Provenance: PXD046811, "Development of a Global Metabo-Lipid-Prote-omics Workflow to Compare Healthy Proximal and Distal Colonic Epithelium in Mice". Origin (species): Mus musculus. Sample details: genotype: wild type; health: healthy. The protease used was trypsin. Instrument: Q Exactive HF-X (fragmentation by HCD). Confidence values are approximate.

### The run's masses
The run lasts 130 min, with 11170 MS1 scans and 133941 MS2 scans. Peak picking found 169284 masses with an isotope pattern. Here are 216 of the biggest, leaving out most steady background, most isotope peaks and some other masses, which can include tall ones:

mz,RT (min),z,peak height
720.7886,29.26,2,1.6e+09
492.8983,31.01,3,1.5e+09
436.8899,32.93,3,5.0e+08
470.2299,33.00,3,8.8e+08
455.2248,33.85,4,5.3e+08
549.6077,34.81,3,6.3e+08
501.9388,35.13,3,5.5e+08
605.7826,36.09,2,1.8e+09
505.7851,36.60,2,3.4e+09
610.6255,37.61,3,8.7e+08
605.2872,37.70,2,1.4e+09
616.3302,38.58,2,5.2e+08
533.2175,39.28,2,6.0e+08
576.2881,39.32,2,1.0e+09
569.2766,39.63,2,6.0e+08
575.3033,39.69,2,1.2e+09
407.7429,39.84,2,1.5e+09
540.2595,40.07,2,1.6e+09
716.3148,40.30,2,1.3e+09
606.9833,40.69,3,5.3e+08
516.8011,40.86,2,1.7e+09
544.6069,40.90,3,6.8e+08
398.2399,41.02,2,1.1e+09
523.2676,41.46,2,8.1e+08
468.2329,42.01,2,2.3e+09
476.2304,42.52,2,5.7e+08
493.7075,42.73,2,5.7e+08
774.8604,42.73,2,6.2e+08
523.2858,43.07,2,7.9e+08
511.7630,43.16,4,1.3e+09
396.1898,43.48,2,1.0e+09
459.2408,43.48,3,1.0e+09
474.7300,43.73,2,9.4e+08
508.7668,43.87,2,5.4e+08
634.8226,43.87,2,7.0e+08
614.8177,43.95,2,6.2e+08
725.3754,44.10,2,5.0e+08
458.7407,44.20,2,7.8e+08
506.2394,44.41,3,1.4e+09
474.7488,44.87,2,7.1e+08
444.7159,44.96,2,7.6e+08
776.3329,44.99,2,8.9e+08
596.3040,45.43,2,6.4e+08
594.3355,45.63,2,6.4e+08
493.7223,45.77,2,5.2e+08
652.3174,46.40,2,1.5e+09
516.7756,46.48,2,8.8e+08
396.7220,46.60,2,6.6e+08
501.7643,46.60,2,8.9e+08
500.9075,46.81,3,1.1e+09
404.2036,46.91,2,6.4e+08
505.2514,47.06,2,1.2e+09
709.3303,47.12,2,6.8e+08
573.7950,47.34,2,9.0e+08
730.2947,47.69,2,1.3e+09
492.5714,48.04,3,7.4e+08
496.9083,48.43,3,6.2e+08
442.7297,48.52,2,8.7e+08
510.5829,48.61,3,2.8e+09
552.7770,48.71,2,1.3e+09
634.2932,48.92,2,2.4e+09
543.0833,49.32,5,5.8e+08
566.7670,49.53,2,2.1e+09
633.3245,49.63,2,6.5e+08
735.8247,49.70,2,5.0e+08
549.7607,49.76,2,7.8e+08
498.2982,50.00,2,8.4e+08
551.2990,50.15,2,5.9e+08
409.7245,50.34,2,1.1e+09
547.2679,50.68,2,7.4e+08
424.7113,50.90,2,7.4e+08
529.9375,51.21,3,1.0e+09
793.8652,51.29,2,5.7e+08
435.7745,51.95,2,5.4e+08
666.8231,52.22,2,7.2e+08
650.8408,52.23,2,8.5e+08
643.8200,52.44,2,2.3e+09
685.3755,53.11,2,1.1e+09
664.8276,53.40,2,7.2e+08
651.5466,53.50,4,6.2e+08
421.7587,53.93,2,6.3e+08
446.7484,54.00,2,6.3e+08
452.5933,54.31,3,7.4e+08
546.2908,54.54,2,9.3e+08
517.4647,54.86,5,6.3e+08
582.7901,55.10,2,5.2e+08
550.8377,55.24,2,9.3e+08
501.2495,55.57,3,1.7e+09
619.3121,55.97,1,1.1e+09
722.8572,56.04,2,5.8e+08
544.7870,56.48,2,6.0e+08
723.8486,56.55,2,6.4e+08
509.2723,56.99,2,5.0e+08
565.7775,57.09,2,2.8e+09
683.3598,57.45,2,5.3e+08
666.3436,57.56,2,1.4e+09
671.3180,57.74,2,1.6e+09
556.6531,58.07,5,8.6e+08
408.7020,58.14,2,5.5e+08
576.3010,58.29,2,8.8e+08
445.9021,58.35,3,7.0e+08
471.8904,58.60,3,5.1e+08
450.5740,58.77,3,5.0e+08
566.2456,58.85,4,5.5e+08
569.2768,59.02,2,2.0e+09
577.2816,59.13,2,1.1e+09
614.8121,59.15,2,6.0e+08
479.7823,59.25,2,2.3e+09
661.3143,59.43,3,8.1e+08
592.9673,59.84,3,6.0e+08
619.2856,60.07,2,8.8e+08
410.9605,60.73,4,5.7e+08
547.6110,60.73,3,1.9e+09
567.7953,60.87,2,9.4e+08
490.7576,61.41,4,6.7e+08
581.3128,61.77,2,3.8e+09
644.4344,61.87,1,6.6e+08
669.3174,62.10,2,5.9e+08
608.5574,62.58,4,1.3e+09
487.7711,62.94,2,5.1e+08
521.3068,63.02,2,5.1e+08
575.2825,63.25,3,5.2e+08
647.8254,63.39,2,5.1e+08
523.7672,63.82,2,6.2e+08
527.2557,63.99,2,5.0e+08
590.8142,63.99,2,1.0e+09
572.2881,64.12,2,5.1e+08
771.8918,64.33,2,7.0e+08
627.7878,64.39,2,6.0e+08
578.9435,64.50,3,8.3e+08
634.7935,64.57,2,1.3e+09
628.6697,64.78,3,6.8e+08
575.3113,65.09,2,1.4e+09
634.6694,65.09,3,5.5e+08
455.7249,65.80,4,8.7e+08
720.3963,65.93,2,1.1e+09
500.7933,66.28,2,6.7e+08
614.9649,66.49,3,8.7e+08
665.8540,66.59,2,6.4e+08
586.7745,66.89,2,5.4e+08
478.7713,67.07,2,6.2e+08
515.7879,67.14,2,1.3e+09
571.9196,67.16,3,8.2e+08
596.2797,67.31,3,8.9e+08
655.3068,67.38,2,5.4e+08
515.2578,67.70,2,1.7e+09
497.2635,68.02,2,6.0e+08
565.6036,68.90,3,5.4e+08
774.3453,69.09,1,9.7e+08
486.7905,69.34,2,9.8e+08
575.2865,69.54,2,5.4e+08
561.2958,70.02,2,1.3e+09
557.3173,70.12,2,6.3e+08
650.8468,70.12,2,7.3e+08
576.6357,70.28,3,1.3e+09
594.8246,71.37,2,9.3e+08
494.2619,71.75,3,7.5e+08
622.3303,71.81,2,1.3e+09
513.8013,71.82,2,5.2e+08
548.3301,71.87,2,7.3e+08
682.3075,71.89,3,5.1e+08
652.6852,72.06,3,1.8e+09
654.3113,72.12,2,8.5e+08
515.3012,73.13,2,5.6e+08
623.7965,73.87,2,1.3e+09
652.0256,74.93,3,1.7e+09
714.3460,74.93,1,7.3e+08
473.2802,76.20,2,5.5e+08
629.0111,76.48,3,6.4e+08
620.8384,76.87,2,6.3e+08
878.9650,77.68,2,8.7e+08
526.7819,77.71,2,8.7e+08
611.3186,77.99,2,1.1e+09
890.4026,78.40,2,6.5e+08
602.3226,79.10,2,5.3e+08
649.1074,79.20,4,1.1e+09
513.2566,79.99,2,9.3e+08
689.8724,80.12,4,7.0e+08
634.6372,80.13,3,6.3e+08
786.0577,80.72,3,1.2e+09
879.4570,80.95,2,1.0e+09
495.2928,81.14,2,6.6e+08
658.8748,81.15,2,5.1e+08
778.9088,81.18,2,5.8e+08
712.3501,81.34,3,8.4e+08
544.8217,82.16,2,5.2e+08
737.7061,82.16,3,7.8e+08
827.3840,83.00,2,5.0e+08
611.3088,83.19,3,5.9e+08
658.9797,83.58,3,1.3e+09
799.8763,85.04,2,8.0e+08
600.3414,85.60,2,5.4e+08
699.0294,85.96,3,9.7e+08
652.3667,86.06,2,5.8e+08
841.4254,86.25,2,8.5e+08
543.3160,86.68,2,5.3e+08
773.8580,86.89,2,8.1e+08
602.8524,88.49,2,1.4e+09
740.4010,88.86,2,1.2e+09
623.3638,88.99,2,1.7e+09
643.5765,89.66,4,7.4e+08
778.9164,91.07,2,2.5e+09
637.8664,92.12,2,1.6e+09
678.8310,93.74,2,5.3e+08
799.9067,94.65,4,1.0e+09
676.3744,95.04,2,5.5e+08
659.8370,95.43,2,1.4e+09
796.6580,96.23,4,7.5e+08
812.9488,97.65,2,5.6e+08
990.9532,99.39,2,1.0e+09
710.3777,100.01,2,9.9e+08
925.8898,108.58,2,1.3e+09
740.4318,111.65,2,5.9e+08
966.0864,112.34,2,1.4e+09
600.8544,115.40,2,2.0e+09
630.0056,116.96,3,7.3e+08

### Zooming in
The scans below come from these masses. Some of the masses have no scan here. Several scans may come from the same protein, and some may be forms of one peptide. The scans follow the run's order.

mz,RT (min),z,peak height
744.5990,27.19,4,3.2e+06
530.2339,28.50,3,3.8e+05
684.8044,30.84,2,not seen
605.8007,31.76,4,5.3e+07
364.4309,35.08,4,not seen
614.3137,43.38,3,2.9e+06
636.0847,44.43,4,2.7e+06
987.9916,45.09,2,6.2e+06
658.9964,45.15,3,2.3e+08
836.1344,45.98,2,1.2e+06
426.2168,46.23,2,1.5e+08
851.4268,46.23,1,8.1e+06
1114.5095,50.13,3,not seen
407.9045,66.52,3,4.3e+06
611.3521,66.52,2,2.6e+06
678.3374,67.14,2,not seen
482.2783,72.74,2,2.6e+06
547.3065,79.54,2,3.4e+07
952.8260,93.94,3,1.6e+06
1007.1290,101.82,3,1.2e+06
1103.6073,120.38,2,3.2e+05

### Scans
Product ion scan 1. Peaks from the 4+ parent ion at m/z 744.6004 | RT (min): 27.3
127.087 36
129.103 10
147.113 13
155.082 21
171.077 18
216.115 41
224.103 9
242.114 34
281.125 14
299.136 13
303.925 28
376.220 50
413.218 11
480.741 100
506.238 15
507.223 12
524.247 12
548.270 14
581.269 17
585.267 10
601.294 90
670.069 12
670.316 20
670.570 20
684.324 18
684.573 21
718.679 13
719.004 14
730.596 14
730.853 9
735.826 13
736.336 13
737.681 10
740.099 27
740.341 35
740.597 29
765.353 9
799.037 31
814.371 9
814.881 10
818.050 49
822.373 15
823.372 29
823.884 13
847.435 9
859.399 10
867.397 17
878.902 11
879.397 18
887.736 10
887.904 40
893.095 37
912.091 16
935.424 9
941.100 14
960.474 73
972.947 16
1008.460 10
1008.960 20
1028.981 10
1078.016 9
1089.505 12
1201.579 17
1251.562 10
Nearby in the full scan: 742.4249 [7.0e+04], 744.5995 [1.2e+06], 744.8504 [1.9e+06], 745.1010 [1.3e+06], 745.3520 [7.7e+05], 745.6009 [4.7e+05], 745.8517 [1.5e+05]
Explained peaks: 147.113: y1, 376.220: y4, 548.270: y6, 847.435: y9, 960.474: y10, 480.741: y10²⁺, 1201.579: y13, 601.294: y13²⁺, 1028.981: y22²⁺, 718.679: y23³⁺, 737.681: y24³⁺, 799.037: y26³⁺, 818.050: y27³⁺, 893.095: y29³⁺, 912.091: y30³⁺, 684.324: y30⁴⁺, 941.100: y31³⁺, 155.082: b2, 242.114: b3, 299.136: b4, 524.247: b6, 581.269: b7, 765.353: b9, 822.373: b10, 1089.505: b13, 823.372: b19²⁺, 887.904: b20²⁺, 972.947: b22²⁺, 1008.460: b23²⁺, 867.397: b29³⁺, 129.103: y1-H2O, 224.103: b3-H2O, 281.125: b4-H2O, 506.238: b6-H2O, 507.223: b6-NH3, 814.371: b19-H2O²⁺, 814.881: b19-NH3²⁺, 878.902: b20-H2O²⁺, 879.397: b20-NH3²⁺, 935.424: b21-H2O²⁺, 127.087: a2, 740.099: precursor-H2O⁴⁺, 740.341: precursor-NH3⁴⁺, 171.077: internal P(ox)G, 413.218: internal P(ox)KGN, 585.267: internal P(ox)GNKGD, 684.573: y30⁴⁺ 13C, 740.597: precursor-NH3⁴⁺ 13C, 1008.960: b23²⁺ 13C
Possible identities: {"GPSGPQGPSGPP(ox)GP(ox)KGNSGEP(ox)GAP(ox)GNKGDTGAK": "fair", "GPSGPQGPSGP(ox)P(ox)GPKGNSGEP(ox)GAP(ox)GNKGDTGAK": "speculative"}
The fragments leave the site open.
From: Collagen alpha-1(I) chain (Col1a1, P11087), if the peptide is right

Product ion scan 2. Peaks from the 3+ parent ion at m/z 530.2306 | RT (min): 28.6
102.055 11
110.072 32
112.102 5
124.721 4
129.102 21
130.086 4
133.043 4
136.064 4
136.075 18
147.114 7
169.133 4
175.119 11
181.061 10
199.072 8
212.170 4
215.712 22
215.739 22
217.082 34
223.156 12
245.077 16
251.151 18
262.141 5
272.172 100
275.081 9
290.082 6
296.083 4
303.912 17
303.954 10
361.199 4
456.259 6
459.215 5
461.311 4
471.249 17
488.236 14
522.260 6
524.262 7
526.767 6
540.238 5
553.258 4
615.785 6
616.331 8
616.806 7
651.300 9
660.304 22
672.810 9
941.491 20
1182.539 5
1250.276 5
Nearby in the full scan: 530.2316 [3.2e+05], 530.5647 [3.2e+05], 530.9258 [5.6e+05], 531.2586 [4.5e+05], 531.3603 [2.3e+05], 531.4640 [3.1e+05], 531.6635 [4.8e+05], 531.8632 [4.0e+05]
Explained peaks: 147.114: y1, 262.141: y2, 488.236: y4, 616.331: y5, 941.491: y8, 471.249: y8²⁺, 615.785: y10²⁺, 672.810: y11²⁺, 245.077: b2, 129.102: y1-H2O, 130.086: y1-NH3, 526.767: y9-H2O²⁺, 217.082: a2, 102.055: imm. E, 133.043: imm. C(cam)
Possible identities: {"DENC(cam)EPVEKPEDK": "firm"}
From: Protein FAM114A2 (Fam114a2, Q8VE88)

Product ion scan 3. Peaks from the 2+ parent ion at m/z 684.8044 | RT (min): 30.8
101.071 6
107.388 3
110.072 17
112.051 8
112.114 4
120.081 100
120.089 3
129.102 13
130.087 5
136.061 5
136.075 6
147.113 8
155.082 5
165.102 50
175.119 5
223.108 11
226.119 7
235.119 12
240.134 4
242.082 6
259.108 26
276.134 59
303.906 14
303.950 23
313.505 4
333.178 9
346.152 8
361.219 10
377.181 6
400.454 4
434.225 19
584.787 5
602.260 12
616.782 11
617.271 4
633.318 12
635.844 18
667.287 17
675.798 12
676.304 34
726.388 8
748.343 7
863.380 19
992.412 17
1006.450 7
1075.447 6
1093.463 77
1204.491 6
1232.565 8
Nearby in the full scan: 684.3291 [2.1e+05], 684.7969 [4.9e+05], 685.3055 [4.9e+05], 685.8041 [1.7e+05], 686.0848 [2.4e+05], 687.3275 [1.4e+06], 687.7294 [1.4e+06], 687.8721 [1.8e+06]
Explained peaks: 147.113: y1, 333.178: y3, 434.225: y4, 633.318: y6, 748.343: y7, 863.380: y8, 992.412: y9, 276.134: b2, 377.181: b3, 1093.463: b10, 129.102: y1-H2O, 130.087: y1-NH3, 602.260: y11-H2O²⁺, 259.108: b2-NH3, 1075.447: b10-H2O, 1204.491: b11-H2O, 675.798: precursor-H2O²⁺, 101.071: imm. Q, 120.081: imm. F
Possible identities: {"FQTEDDAQTGEK": "good"}
From: Protein scribble homolog (Scrib, Q80U72)

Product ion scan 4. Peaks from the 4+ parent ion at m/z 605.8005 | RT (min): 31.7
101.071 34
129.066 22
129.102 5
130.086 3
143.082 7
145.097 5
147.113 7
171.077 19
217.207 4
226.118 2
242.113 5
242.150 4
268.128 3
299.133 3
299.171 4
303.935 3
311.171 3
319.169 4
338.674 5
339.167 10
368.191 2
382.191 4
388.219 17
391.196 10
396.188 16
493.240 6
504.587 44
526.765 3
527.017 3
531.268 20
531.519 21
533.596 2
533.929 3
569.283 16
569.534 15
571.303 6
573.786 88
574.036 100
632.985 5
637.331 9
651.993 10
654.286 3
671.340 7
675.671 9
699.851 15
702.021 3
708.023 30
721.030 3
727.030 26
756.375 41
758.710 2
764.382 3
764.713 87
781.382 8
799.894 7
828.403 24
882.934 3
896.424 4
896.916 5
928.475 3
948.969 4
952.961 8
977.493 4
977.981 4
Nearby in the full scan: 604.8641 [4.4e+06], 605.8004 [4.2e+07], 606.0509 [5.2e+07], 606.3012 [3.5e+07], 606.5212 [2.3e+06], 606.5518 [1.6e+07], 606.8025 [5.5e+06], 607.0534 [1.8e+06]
Explained peaks: 147.113: y1, 388.219: y4, 928.475: y10, 571.303: y12²⁺, 671.340: y14²⁺, 699.851: y15²⁺, 756.375: y16²⁺, 504.587: y16³⁺, 799.894: y17²⁺, 533.596: y17³⁺, 828.403: y18²⁺, 948.969: y20²⁺, 632.985: y20³⁺, 977.493: y21²⁺, 651.993: y21³⁺, 675.671: y22³⁺, 708.023: y23³⁺, 727.030: y24³⁺, 764.713: y25³⁺, 573.786: y25⁴⁺, 129.066: b2, 242.113: b3, 299.133: b4, 396.188: b5, 896.424: b20²⁺, 129.102: y1-H2O, 130.086: y1-NH3, 101.071: a2, 368.191: a5, 143.082: internal P(ox)G-CO, 171.077: internal P(ox)G, 226.118: internal GPA, 242.150: internal P(ox)K, 268.128: internal P(ox)GP, 299.171: internal GP(ox)K, 339.167: internal AP(ox)GP, 533.929: y17³⁺ 13C, 574.036: y25⁴⁺ 13C
Possible identities: {"GAP(ox)GPAGP(ox)KGSP(ox)GEAGRP(ox)GEAGLP(ox)GAK": "fair"}
From: Collagen alpha-1(I) chain (Col1a1, P11087), if the peptide is right

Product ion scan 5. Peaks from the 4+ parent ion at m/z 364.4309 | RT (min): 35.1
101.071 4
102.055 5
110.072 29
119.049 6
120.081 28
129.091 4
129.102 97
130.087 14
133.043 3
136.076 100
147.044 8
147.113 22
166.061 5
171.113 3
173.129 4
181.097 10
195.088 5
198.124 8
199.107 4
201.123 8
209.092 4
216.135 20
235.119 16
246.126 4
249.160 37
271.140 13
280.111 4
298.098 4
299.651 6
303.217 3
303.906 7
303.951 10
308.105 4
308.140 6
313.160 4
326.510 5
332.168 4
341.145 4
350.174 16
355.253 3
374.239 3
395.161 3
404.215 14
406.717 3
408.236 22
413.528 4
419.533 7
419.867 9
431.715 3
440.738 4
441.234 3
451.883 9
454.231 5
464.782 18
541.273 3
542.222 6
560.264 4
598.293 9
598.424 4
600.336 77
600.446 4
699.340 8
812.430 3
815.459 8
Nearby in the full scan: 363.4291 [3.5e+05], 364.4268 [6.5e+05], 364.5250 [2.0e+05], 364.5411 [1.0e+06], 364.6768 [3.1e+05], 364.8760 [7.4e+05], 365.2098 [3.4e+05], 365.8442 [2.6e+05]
Explained peaks: 147.113: y1, 404.215: y4, 541.273: y5, 271.140: y5²⁺, 181.097: y5³⁺, 598.293: y6, 299.651: y6²⁺, 699.340: y7, 350.174: y7²⁺, 812.430: y8, 406.717: y8²⁺, 560.264: y10²⁺, 419.533: y11³⁺, 451.883: y12³⁺, 199.107: b2, 129.102: y1-H2O, 130.087: y1-NH3, 171.113: a2, 542.222: internal PHC(cam)F, 102.055: imm. E, 110.072: imm. H, 120.081: imm. F, 133.043: imm. C(cam), 419.867: y11³⁺ 13C
Possible identities: {"TPHC(cam)FLTGHGAEK": "good"}
From: Isoaspartyl peptidase/L-asparaginase (Asrgl1, Q8C0M9)

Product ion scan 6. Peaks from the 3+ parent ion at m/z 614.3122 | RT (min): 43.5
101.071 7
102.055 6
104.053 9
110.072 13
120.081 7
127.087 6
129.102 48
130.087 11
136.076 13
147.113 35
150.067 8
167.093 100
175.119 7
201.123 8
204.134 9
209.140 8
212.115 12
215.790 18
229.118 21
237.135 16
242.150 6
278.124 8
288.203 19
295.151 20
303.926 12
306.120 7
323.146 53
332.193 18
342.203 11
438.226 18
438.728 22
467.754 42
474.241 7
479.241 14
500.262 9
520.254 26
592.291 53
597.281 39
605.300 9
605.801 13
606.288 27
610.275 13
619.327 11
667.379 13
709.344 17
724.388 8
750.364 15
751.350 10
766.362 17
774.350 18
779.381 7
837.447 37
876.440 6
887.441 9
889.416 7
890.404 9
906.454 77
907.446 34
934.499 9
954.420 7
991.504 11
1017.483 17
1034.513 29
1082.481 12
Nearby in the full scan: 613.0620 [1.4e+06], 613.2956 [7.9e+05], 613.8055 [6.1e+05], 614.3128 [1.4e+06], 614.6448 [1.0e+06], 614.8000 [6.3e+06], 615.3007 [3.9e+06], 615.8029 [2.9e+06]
Explained peaks: 147.113: y1, 204.134: y2, 667.379: y7, 724.388: y8, 837.447: y9, 934.499: y10, 467.754: y10²⁺, 130.087: y1-NH3, 889.416: b11-H2O, 890.404: b11-NH3, 129.102: a2
Possible identities: {"VGPP(ox)GPSGNAGPP(ox)GPP(ox)GPVGK": "tentative"}
From: Collagen alpha-1(I) chain (Col1a1, P11087), if the peptide is right

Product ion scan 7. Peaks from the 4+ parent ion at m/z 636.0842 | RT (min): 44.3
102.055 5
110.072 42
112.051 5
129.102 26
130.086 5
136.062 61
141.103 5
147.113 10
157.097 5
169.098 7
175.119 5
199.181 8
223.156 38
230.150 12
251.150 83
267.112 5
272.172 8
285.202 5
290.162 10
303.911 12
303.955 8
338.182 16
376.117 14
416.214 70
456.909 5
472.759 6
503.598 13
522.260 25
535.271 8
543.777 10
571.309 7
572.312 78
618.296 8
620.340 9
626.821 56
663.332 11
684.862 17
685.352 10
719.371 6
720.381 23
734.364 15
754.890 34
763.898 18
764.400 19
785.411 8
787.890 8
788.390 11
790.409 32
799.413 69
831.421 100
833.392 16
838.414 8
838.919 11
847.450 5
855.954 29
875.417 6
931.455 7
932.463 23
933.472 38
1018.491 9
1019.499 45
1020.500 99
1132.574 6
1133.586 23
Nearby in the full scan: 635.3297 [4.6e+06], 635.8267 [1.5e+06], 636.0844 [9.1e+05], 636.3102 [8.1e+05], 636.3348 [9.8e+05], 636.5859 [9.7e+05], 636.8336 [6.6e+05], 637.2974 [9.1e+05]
Explained peaks: 147.113: y1, 535.271: y5, 663.332: y6, 734.364: y7, 831.421: y8, 416.214: y8²⁺, 472.759: y9²⁺, 285.202: b2, 620.340: b11²⁺, 684.862: b12²⁺, 456.909: b12³⁺, 720.381: b13²⁺, 763.898: b14²⁺, 799.413: b15²⁺, 855.954: b16²⁺, 129.102: y1-H2O, 130.086: y1-NH3, 754.890: b14-H2O²⁺, 790.409: b15-H2O²⁺, 847.450: b16-NH3²⁺, 102.055: imm. E, 764.400: b14²⁺ 13C
Possible identities: {"KRPETKPSSDLEASALPAQETASK": "good"}
From: a variant or close relative of Protein FAM114A2 (Fam114a2, Q8VE88)

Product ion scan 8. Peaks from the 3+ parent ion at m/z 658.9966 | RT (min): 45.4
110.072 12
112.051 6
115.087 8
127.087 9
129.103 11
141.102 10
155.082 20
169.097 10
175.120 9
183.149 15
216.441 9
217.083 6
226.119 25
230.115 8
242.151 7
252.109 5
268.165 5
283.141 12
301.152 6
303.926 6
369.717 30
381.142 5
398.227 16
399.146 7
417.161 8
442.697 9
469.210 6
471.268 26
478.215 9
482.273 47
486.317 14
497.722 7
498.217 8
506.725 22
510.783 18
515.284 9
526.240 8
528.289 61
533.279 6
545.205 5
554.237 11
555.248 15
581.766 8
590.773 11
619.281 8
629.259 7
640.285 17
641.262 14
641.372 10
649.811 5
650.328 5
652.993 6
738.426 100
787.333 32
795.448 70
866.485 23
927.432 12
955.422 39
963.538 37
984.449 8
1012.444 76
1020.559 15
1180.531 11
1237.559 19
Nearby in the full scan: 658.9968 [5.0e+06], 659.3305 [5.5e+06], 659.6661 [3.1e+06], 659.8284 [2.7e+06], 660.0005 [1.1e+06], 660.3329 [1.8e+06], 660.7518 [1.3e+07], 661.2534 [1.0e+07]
Explained peaks: 175.120: y1, 471.268: y5, 528.289: y6, 641.372: y7, 738.426: y8, 369.717: y8²⁺, 795.448: y9, 398.227: y9²⁺, 866.485: y10, 963.538: y11, 482.273: y11²⁺, 1020.559: y12, 510.783: y12²⁺, 629.259: b6, 787.333: b8, 442.697: b9²⁺, 955.422: b10, 478.215: b10²⁺, 1012.444: b11, 506.725: b11²⁺, 555.248: b12²⁺, 1180.531: b13, 590.773: b13²⁺, 1237.559: b14, 619.281: b14²⁺, 469.210: b10-H2O²⁺, 497.722: b11-H2O²⁺, 498.217: b11-NH3²⁺, 581.766: b13-H2O²⁺, 927.432: a10, 984.449: a11, 652.993: precursor-H2O³⁺, 127.087: internal GP-CO, 141.102: internal PA-CO, 155.082: internal GP, 169.097: internal PA, 226.119: internal GPA, 268.165: internal GPI, 283.141: internal GPAG
Possible identities: {"NGDRGETGPAGPAGPIGPAGAR": "firm"}
From: Collagen alpha-1(I) chain (Col1a1, P11087)

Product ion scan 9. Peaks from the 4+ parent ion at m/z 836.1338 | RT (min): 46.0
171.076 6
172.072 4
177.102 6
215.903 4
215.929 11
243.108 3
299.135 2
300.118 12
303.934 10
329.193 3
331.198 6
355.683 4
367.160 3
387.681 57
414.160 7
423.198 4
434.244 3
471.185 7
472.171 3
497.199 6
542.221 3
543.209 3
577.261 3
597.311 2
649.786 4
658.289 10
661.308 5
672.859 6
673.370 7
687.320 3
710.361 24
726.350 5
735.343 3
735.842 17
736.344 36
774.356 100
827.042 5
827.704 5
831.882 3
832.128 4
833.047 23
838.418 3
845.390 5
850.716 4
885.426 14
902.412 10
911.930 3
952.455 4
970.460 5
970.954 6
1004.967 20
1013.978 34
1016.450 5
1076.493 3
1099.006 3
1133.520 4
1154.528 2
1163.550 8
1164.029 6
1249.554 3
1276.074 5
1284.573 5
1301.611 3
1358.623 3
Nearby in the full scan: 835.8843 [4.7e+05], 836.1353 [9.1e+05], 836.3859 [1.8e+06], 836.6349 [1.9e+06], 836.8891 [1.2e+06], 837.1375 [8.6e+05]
Explained peaks: 329.193: y3, 661.308: y6, 774.356: y7, 387.681: y7²⁺, 845.390: y8, 423.198: y8²⁺, 902.412: y9, 1016.450: y10, 658.289: y13²⁺, 577.261: b6, 1076.493: b12, 1133.520: b13, 1301.611: b15, 1358.623: b16, 885.426: b20²⁺, 970.460: b22²⁺, 1013.978: b23²⁺, 1099.006: b25²⁺, 833.047: b28³⁺, 1284.573: b29²⁺, 597.311: y6-CH4SO, 710.361: y7-CH4SO, 355.683: y7-CH4SO²⁺, 838.418: y9-CH4SO, 952.455: y10-CH4SO, 1004.967: b23-H2O²⁺, 1154.528: b26-H2O²⁺, 1276.074: b29-NH3²⁺, 177.102: a2, 831.882: precursor-NH3⁴⁺, 171.076: internal P(ox)G, 172.072: internal NG, 243.108: internal NGA, 299.135: internal P(ox)GQ, 300.118: internal GEP(ox), 414.160: internal P(ox)GEN, 471.185: internal P(ox)GENG, 542.221: internal P(ox)GENGA, 832.128: precursor-NH3⁴⁺ 13C, 970.954: b22²⁺ 13C
Possible identities: {"GFSGLDGAKGDAGPAGPKGEP(ox)GSP(ox)GENGAP(ox)GQM(ox)GPR": "tentative"}
From: Collagen alpha-1(I) chain (Col1a1, P11087), if the peptide is right

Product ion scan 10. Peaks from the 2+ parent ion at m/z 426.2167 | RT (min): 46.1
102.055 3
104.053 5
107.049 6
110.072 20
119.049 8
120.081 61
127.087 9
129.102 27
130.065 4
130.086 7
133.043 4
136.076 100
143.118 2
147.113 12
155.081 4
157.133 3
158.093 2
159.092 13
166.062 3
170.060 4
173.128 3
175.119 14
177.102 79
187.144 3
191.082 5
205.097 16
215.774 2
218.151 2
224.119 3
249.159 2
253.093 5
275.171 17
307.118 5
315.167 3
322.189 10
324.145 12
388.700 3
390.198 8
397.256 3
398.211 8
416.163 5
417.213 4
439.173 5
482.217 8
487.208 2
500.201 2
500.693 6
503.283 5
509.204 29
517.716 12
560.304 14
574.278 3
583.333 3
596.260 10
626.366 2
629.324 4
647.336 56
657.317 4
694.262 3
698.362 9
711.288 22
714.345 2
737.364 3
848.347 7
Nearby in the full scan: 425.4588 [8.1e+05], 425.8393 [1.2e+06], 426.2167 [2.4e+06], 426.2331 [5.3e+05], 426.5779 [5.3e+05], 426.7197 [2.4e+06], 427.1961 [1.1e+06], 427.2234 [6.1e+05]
Explained peaks: 147.113: y1, 218.151: y2, 275.171: y3, 390.198: y4, 503.283: y5, 560.304: y6, 647.336: y7, 205.097: b2, 129.102: y1-H2O, 130.086: y1-NH3, 629.324: y7-H2O, 315.167: y7-H2O²⁺, 388.700: y8-H2O²⁺, 177.102: a2, 417.213: precursor-H2O²⁺, 120.081: imm. F
Possible identities: {"GFSGLDGAK": "firm"}
From: Collagen alpha-1(I) chain (Col1a1, P11087)

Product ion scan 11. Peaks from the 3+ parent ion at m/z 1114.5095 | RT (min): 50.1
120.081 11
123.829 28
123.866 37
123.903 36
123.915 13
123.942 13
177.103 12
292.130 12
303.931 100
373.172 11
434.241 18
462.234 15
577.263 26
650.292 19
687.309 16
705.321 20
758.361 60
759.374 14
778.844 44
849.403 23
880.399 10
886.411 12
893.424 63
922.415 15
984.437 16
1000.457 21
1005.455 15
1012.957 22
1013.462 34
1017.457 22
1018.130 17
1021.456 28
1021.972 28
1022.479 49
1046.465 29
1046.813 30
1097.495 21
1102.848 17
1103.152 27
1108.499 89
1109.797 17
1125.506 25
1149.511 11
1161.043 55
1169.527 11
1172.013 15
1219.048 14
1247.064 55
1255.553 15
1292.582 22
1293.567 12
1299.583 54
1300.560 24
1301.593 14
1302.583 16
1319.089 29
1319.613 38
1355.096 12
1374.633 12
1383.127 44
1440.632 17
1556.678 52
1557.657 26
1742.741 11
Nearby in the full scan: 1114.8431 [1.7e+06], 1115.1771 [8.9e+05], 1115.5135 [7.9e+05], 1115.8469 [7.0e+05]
Explained peaks: no ion series assigned
Possible identities: unassigned

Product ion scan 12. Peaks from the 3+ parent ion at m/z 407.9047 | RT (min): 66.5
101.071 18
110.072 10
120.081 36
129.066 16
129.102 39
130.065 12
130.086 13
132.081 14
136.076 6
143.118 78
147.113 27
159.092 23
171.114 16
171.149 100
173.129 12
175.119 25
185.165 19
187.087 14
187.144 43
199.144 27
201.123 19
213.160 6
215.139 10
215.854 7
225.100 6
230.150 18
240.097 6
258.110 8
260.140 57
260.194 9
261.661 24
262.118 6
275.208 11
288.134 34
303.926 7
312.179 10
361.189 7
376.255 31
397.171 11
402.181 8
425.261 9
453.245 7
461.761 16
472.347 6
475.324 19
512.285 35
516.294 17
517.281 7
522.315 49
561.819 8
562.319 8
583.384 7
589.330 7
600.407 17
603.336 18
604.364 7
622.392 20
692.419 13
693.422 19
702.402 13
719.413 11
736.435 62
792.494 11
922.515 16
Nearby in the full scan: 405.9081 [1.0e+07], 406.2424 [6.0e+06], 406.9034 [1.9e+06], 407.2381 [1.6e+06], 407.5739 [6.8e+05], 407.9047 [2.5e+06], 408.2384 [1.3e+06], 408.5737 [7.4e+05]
Explained peaks: 147.113: y1, 275.208: y2, 376.255: y3, 475.324: y4, 622.392: y5, 736.435: y6, 922.515: y7, 461.761: y7²⁺, 512.285: y8²⁺, 561.819: y9²⁺, 199.144: b2, 129.102: y1-H2O, 130.086: y1-NH3, 719.413: y6-NH3, 453.245: y7-NH3²⁺, 171.149: a2, 361.189: internal NFV, 120.081: imm. F, 159.092: imm. W, 562.319: y9²⁺ 13C
Possible identities: {"VVTWNFVTKK": "firm"}
From: Cell surface A33 antigen (Gpa33, Q9JKA5)

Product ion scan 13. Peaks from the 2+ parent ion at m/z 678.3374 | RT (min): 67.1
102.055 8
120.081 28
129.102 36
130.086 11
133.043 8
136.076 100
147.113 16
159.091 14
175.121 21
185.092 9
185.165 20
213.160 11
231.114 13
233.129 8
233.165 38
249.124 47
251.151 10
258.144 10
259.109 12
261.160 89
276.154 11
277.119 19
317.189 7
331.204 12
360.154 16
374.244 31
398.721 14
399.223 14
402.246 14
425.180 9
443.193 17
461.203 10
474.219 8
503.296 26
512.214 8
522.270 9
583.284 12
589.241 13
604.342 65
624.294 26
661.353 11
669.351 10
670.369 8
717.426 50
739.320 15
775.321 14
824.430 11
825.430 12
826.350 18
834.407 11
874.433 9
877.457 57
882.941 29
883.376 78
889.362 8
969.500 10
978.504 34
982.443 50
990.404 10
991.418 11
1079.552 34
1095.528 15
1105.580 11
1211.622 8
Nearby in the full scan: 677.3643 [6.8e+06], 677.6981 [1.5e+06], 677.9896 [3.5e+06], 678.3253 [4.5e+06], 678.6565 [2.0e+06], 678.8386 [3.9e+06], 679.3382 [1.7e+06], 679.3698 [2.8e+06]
Explained peaks: 175.121: y1, 402.246: y4, 503.296: y5, 604.342: y6, 717.426: y7, 877.457: y8, 978.504: y9, 1079.552: y10, 277.119: b2, 259.109: b2-H2O, 360.154: b3-H2O, 461.203: b4-H2O, 102.055: a1, 249.124: a2, 120.081: imm. F, 133.043: imm. C(cam)
Possible identities: {"EFTTC(cam)LTTAGVR": "firm"}
From: Protein FAM114A2 (Fam114a2, Q8VE88)

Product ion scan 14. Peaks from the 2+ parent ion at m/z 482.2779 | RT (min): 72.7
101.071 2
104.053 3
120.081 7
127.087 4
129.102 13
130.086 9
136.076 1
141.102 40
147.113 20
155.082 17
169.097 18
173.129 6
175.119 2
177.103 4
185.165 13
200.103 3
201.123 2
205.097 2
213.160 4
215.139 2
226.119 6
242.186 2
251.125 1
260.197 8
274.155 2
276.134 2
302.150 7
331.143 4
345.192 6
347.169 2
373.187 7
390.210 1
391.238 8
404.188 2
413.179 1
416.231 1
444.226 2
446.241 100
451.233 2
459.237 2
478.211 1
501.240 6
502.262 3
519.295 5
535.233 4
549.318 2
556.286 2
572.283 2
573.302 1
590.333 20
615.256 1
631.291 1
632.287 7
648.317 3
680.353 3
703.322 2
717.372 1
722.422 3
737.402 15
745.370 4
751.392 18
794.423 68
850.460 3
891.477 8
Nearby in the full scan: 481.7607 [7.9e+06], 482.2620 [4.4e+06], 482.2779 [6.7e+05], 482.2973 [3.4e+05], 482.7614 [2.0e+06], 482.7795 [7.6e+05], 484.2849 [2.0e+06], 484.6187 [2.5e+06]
Explained peaks: 175.119: y1, 549.318: y4, 680.353: y5, 751.392: y6, 850.460: y7, 213.160: b2, 185.165: a2, 101.071: imm. Q, 104.053: imm. M, 120.081: imm. F
Possible identities: {"IVAMQFVR": "good"}
From: Dihydropyrimidine dehydrogenase [NADP(+)] (Dpyd, Q8CHR6)

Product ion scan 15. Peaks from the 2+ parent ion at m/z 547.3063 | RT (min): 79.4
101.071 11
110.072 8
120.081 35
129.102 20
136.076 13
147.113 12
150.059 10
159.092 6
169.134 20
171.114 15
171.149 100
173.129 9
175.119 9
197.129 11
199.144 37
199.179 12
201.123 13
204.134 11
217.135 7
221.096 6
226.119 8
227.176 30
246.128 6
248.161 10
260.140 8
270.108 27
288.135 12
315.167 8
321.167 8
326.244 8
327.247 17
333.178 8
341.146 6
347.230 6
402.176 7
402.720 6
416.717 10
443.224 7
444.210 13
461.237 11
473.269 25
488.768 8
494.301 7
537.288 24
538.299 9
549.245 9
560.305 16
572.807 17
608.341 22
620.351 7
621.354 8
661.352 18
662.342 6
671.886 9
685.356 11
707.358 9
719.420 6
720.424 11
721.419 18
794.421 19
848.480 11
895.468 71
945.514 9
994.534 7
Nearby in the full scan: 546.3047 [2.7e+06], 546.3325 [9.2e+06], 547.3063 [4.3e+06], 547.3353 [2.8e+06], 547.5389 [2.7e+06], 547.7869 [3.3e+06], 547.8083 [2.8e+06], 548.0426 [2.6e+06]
Compared with scan 12, the neutral mass is about 128.09 Da lighter. Shared peaks include that scan's b2 and y1. Shifted by that mass: that scan's y3 to 248.161 (y2 here), y4 to 347.230 (y3 here), y5 to 494.301 (y4 here), y6 to 608.341 (y5 here), y7 to 794.421 (y6 here).
Explained peaks: 147.113: y1, 248.161: y2, 347.230: y3, 494.301: y4, 608.341: y5, 794.421: y6, 895.468: y7, 994.534: y8, 199.144: b2, 129.102: y1-H2O, 488.768: y8-H2O²⁺, 171.149: a2, 538.299: precursor-H2O²⁺, 402.176: internal TWN, 549.245: internal TWNF, 120.081: imm. F, 159.092: imm. W
Possible identities: {"VVTWNFVTK": "firm"}
From: Cell surface A33 antigen (Gpa33, Q9JKA5)
Likely also present: FFRPHFLQAPGDLTVQEGK, 4+, precursor 547.54. Ions: 204.134: y2, 333.178: y3, 461.237: y4, 560.305: y5, 661.352: y6, 685.356: b5, 945.514: b7

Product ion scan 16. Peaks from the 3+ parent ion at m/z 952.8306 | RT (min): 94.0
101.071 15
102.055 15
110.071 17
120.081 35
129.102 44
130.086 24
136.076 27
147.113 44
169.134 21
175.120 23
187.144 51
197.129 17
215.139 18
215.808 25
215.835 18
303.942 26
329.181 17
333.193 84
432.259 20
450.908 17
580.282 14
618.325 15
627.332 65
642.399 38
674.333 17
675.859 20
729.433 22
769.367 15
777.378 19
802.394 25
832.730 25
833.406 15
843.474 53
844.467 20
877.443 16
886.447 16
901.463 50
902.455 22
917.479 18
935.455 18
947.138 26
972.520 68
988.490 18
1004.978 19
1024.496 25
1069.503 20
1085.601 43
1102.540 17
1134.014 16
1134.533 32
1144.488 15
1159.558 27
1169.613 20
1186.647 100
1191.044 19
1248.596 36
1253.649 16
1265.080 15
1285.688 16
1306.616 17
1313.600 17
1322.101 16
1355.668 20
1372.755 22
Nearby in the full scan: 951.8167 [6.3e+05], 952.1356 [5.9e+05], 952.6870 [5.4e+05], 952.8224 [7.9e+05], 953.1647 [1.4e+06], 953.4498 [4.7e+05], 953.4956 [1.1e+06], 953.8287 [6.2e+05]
Explained peaks: 147.113: y1, 333.193: y2, 432.259: y3, 642.399: y5, 729.433: y6, 843.474: y7, 972.520: y8, 1085.601: y9, 1186.647: y10, 1372.755: y12, 674.333: b6, 802.394: b7, 901.463: b8, 988.490: b9, 1102.540: b10, 1159.558: b11, 580.282: b11²⁺, 1355.668: b13, 886.447: b17²⁺, 129.102: y1-H2O, 130.086: y1-NH3, 1169.613: y10-NH3, 777.378: b15-H2O²⁺, 877.443: b17-H2O²⁺, 1253.649: b24-H2O²⁺, 169.134: internal PV-CO, 187.144: internal TL-CO, 197.129: internal PV, 215.139: internal TL, 101.071: imm. Q, 102.055: imm. E
Possible identities: {"KTDLSEQVSNGPVESVTLENSPLVWK": "firm"}
From: Striatin-4 (Strn4, P58404)

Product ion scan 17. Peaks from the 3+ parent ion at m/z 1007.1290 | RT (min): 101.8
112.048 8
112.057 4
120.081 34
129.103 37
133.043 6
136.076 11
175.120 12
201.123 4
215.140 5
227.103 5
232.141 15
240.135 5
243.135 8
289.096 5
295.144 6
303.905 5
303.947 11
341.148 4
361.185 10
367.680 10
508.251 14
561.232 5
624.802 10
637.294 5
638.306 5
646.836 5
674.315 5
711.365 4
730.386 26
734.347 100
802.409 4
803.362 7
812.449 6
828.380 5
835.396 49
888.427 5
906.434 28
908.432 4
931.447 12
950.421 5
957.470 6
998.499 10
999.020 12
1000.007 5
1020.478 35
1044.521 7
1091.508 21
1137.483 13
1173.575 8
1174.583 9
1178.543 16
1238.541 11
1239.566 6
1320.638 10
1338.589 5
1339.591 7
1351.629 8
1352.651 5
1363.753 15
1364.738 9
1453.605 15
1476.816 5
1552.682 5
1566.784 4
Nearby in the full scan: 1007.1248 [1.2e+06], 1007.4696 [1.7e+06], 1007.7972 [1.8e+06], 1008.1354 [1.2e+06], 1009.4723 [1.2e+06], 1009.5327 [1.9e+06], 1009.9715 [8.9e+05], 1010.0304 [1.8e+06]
Explained peaks: 175.120: y1, 232.141: y2, 361.185: y3, 508.251: y4, 637.294: y5, 734.347: y6, 367.680: y6²⁺, 835.396: y7, 906.434: y8, 1020.478: y9, 1091.508: y10, 1178.543: y11, 1338.589: y12, 1453.605: y13, 1552.682: y14, 243.135: b2, 711.365: b6, 931.447: b8, 1044.521: b9, 1173.575: b10, 1320.638: b11, 1566.784: b13, 888.427: y8-H2O, 215.140: a2, 227.103: internal PE, 295.144: internal FF, 341.148: internal PNE, 561.232: internal PNEGY, 674.315: internal PNEGYL, 120.081: imm. F, 133.043: imm. C(cam), 136.076: imm. Y, 1174.583: b10 13C, 1339.591: y12 13C
Possible identities: {"LEKPNEGYLEFFVDC(cam)SANATPEFEGR": "firm"}
From: Exosome complex exonuclease RRP42 (Exosc7, Q9D0M0)

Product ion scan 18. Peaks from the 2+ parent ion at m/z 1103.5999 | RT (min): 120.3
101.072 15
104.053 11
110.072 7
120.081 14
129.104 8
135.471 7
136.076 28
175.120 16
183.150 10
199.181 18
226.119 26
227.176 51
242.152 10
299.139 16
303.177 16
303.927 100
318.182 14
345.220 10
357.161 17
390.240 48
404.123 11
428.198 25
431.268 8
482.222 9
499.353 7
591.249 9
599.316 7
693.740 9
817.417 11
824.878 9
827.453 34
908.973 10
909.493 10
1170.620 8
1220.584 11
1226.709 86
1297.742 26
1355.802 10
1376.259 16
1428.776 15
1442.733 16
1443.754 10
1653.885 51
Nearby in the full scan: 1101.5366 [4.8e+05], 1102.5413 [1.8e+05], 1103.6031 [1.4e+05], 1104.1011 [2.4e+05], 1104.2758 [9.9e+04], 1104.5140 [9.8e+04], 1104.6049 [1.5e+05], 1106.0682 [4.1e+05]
Explained peaks: 175.120: y1, 303.177: y3, 1226.709: y12, 1297.742: y13, 1428.776: y14, 1653.885: y16, 827.453: y16²⁺, 908.973: y17²⁺, 227.176: b2, 390.240: b3, 199.181: a2, 226.119: internal PQ, 357.161: internal PQM, 428.198: internal PQMA, 101.072: imm. Q, 104.053: imm. M, 136.076: imm. Y
Possible identities: {"IIYYPQMAPVVITLVSDGAR": "good"}
From: NAD(P)H pyrophosphatase NUDT13, mitochondrial (Nudt13, Q8JZU0)

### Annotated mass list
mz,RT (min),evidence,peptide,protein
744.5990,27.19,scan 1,GPSGPQGPSGPP(ox)GP(ox)KGNSGEP(ox)GAP(ox)GNKGDTGAK (uncertain),"Col1a1, if the peptide is right"
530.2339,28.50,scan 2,DENC(cam)EPVEKPEDK,Fam114a2
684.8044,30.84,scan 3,FQTEDDAQTGEK,Scrib
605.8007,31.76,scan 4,GAP(ox)GPAGP(ox)KGSP(ox)GEAGRP(ox)GEAGLP(ox)GAK (uncertain),"Col1a1, if the peptide is right"
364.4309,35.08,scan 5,TPHC(cam)FLTGHGAEK,Asrgl1
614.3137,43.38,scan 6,VGPP(ox)GPSGNAGPP(ox)GPP(ox)GPVGK (uncertain),"Col1a1, if the peptide is right"
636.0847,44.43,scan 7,KRPETKPSSDLEASALPAQETASK,a variant or close relative of Fam114a2
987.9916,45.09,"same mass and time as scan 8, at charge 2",NGDRGETGPAGPAGPIGPAGAR,Col1a1
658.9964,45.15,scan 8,NGDRGETGPAGPAGPIGPAGAR,Col1a1
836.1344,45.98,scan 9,GFSGLDGAKGDAGPAGPKGEP(ox)GSP(ox)GENGAP(ox)GQM(ox)GPR (only a guess),"Col1a1, if the peptide is right"
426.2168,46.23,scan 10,GFSGLDGAK,Col1a1
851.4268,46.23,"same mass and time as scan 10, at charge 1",GFSGLDGAK,Col1a1
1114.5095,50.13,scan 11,unknown,-
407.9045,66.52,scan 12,VVTWNFVTKK,Gpa33
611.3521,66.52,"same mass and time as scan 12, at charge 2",VVTWNFVTKK,Gpa33
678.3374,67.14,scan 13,EFTTC(cam)LTTAGVR,Fam114a2
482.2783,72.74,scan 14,IVAMQFVR,Dpyd
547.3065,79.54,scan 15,VVTWNFVTK,Gpa33
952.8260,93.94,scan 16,KTDLSEQVSNGPVESVTLENSPLVWK,Strn4
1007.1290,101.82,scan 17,LEKPNEGYLEFFVDC(cam)SANATPEFEGR,Exosc7
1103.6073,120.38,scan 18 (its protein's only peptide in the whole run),IIYYPQMAPVVITLVSDGAR,Nudt13 (rests on one peptide)

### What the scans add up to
- Scans 2, 7 and 13: 3 peptides of Protein FAM114A2 (Fam114a2, Q8VE88) or of its close relatives.
- Scans 8 and 10: 2 peptides of Collagen alpha-1(I) chain (Col1a1, P11087). These scans cover residues 258-266 and 1052-1073 of its 1453 residues. Scans 1, 4, 6 and 9 may belong here too.
- Scans 12 and 15: 2 peptides of Cell surface A33 antigen (Gpa33, Q9JKA5). These scans cover residues 69-78 of its 319 residues.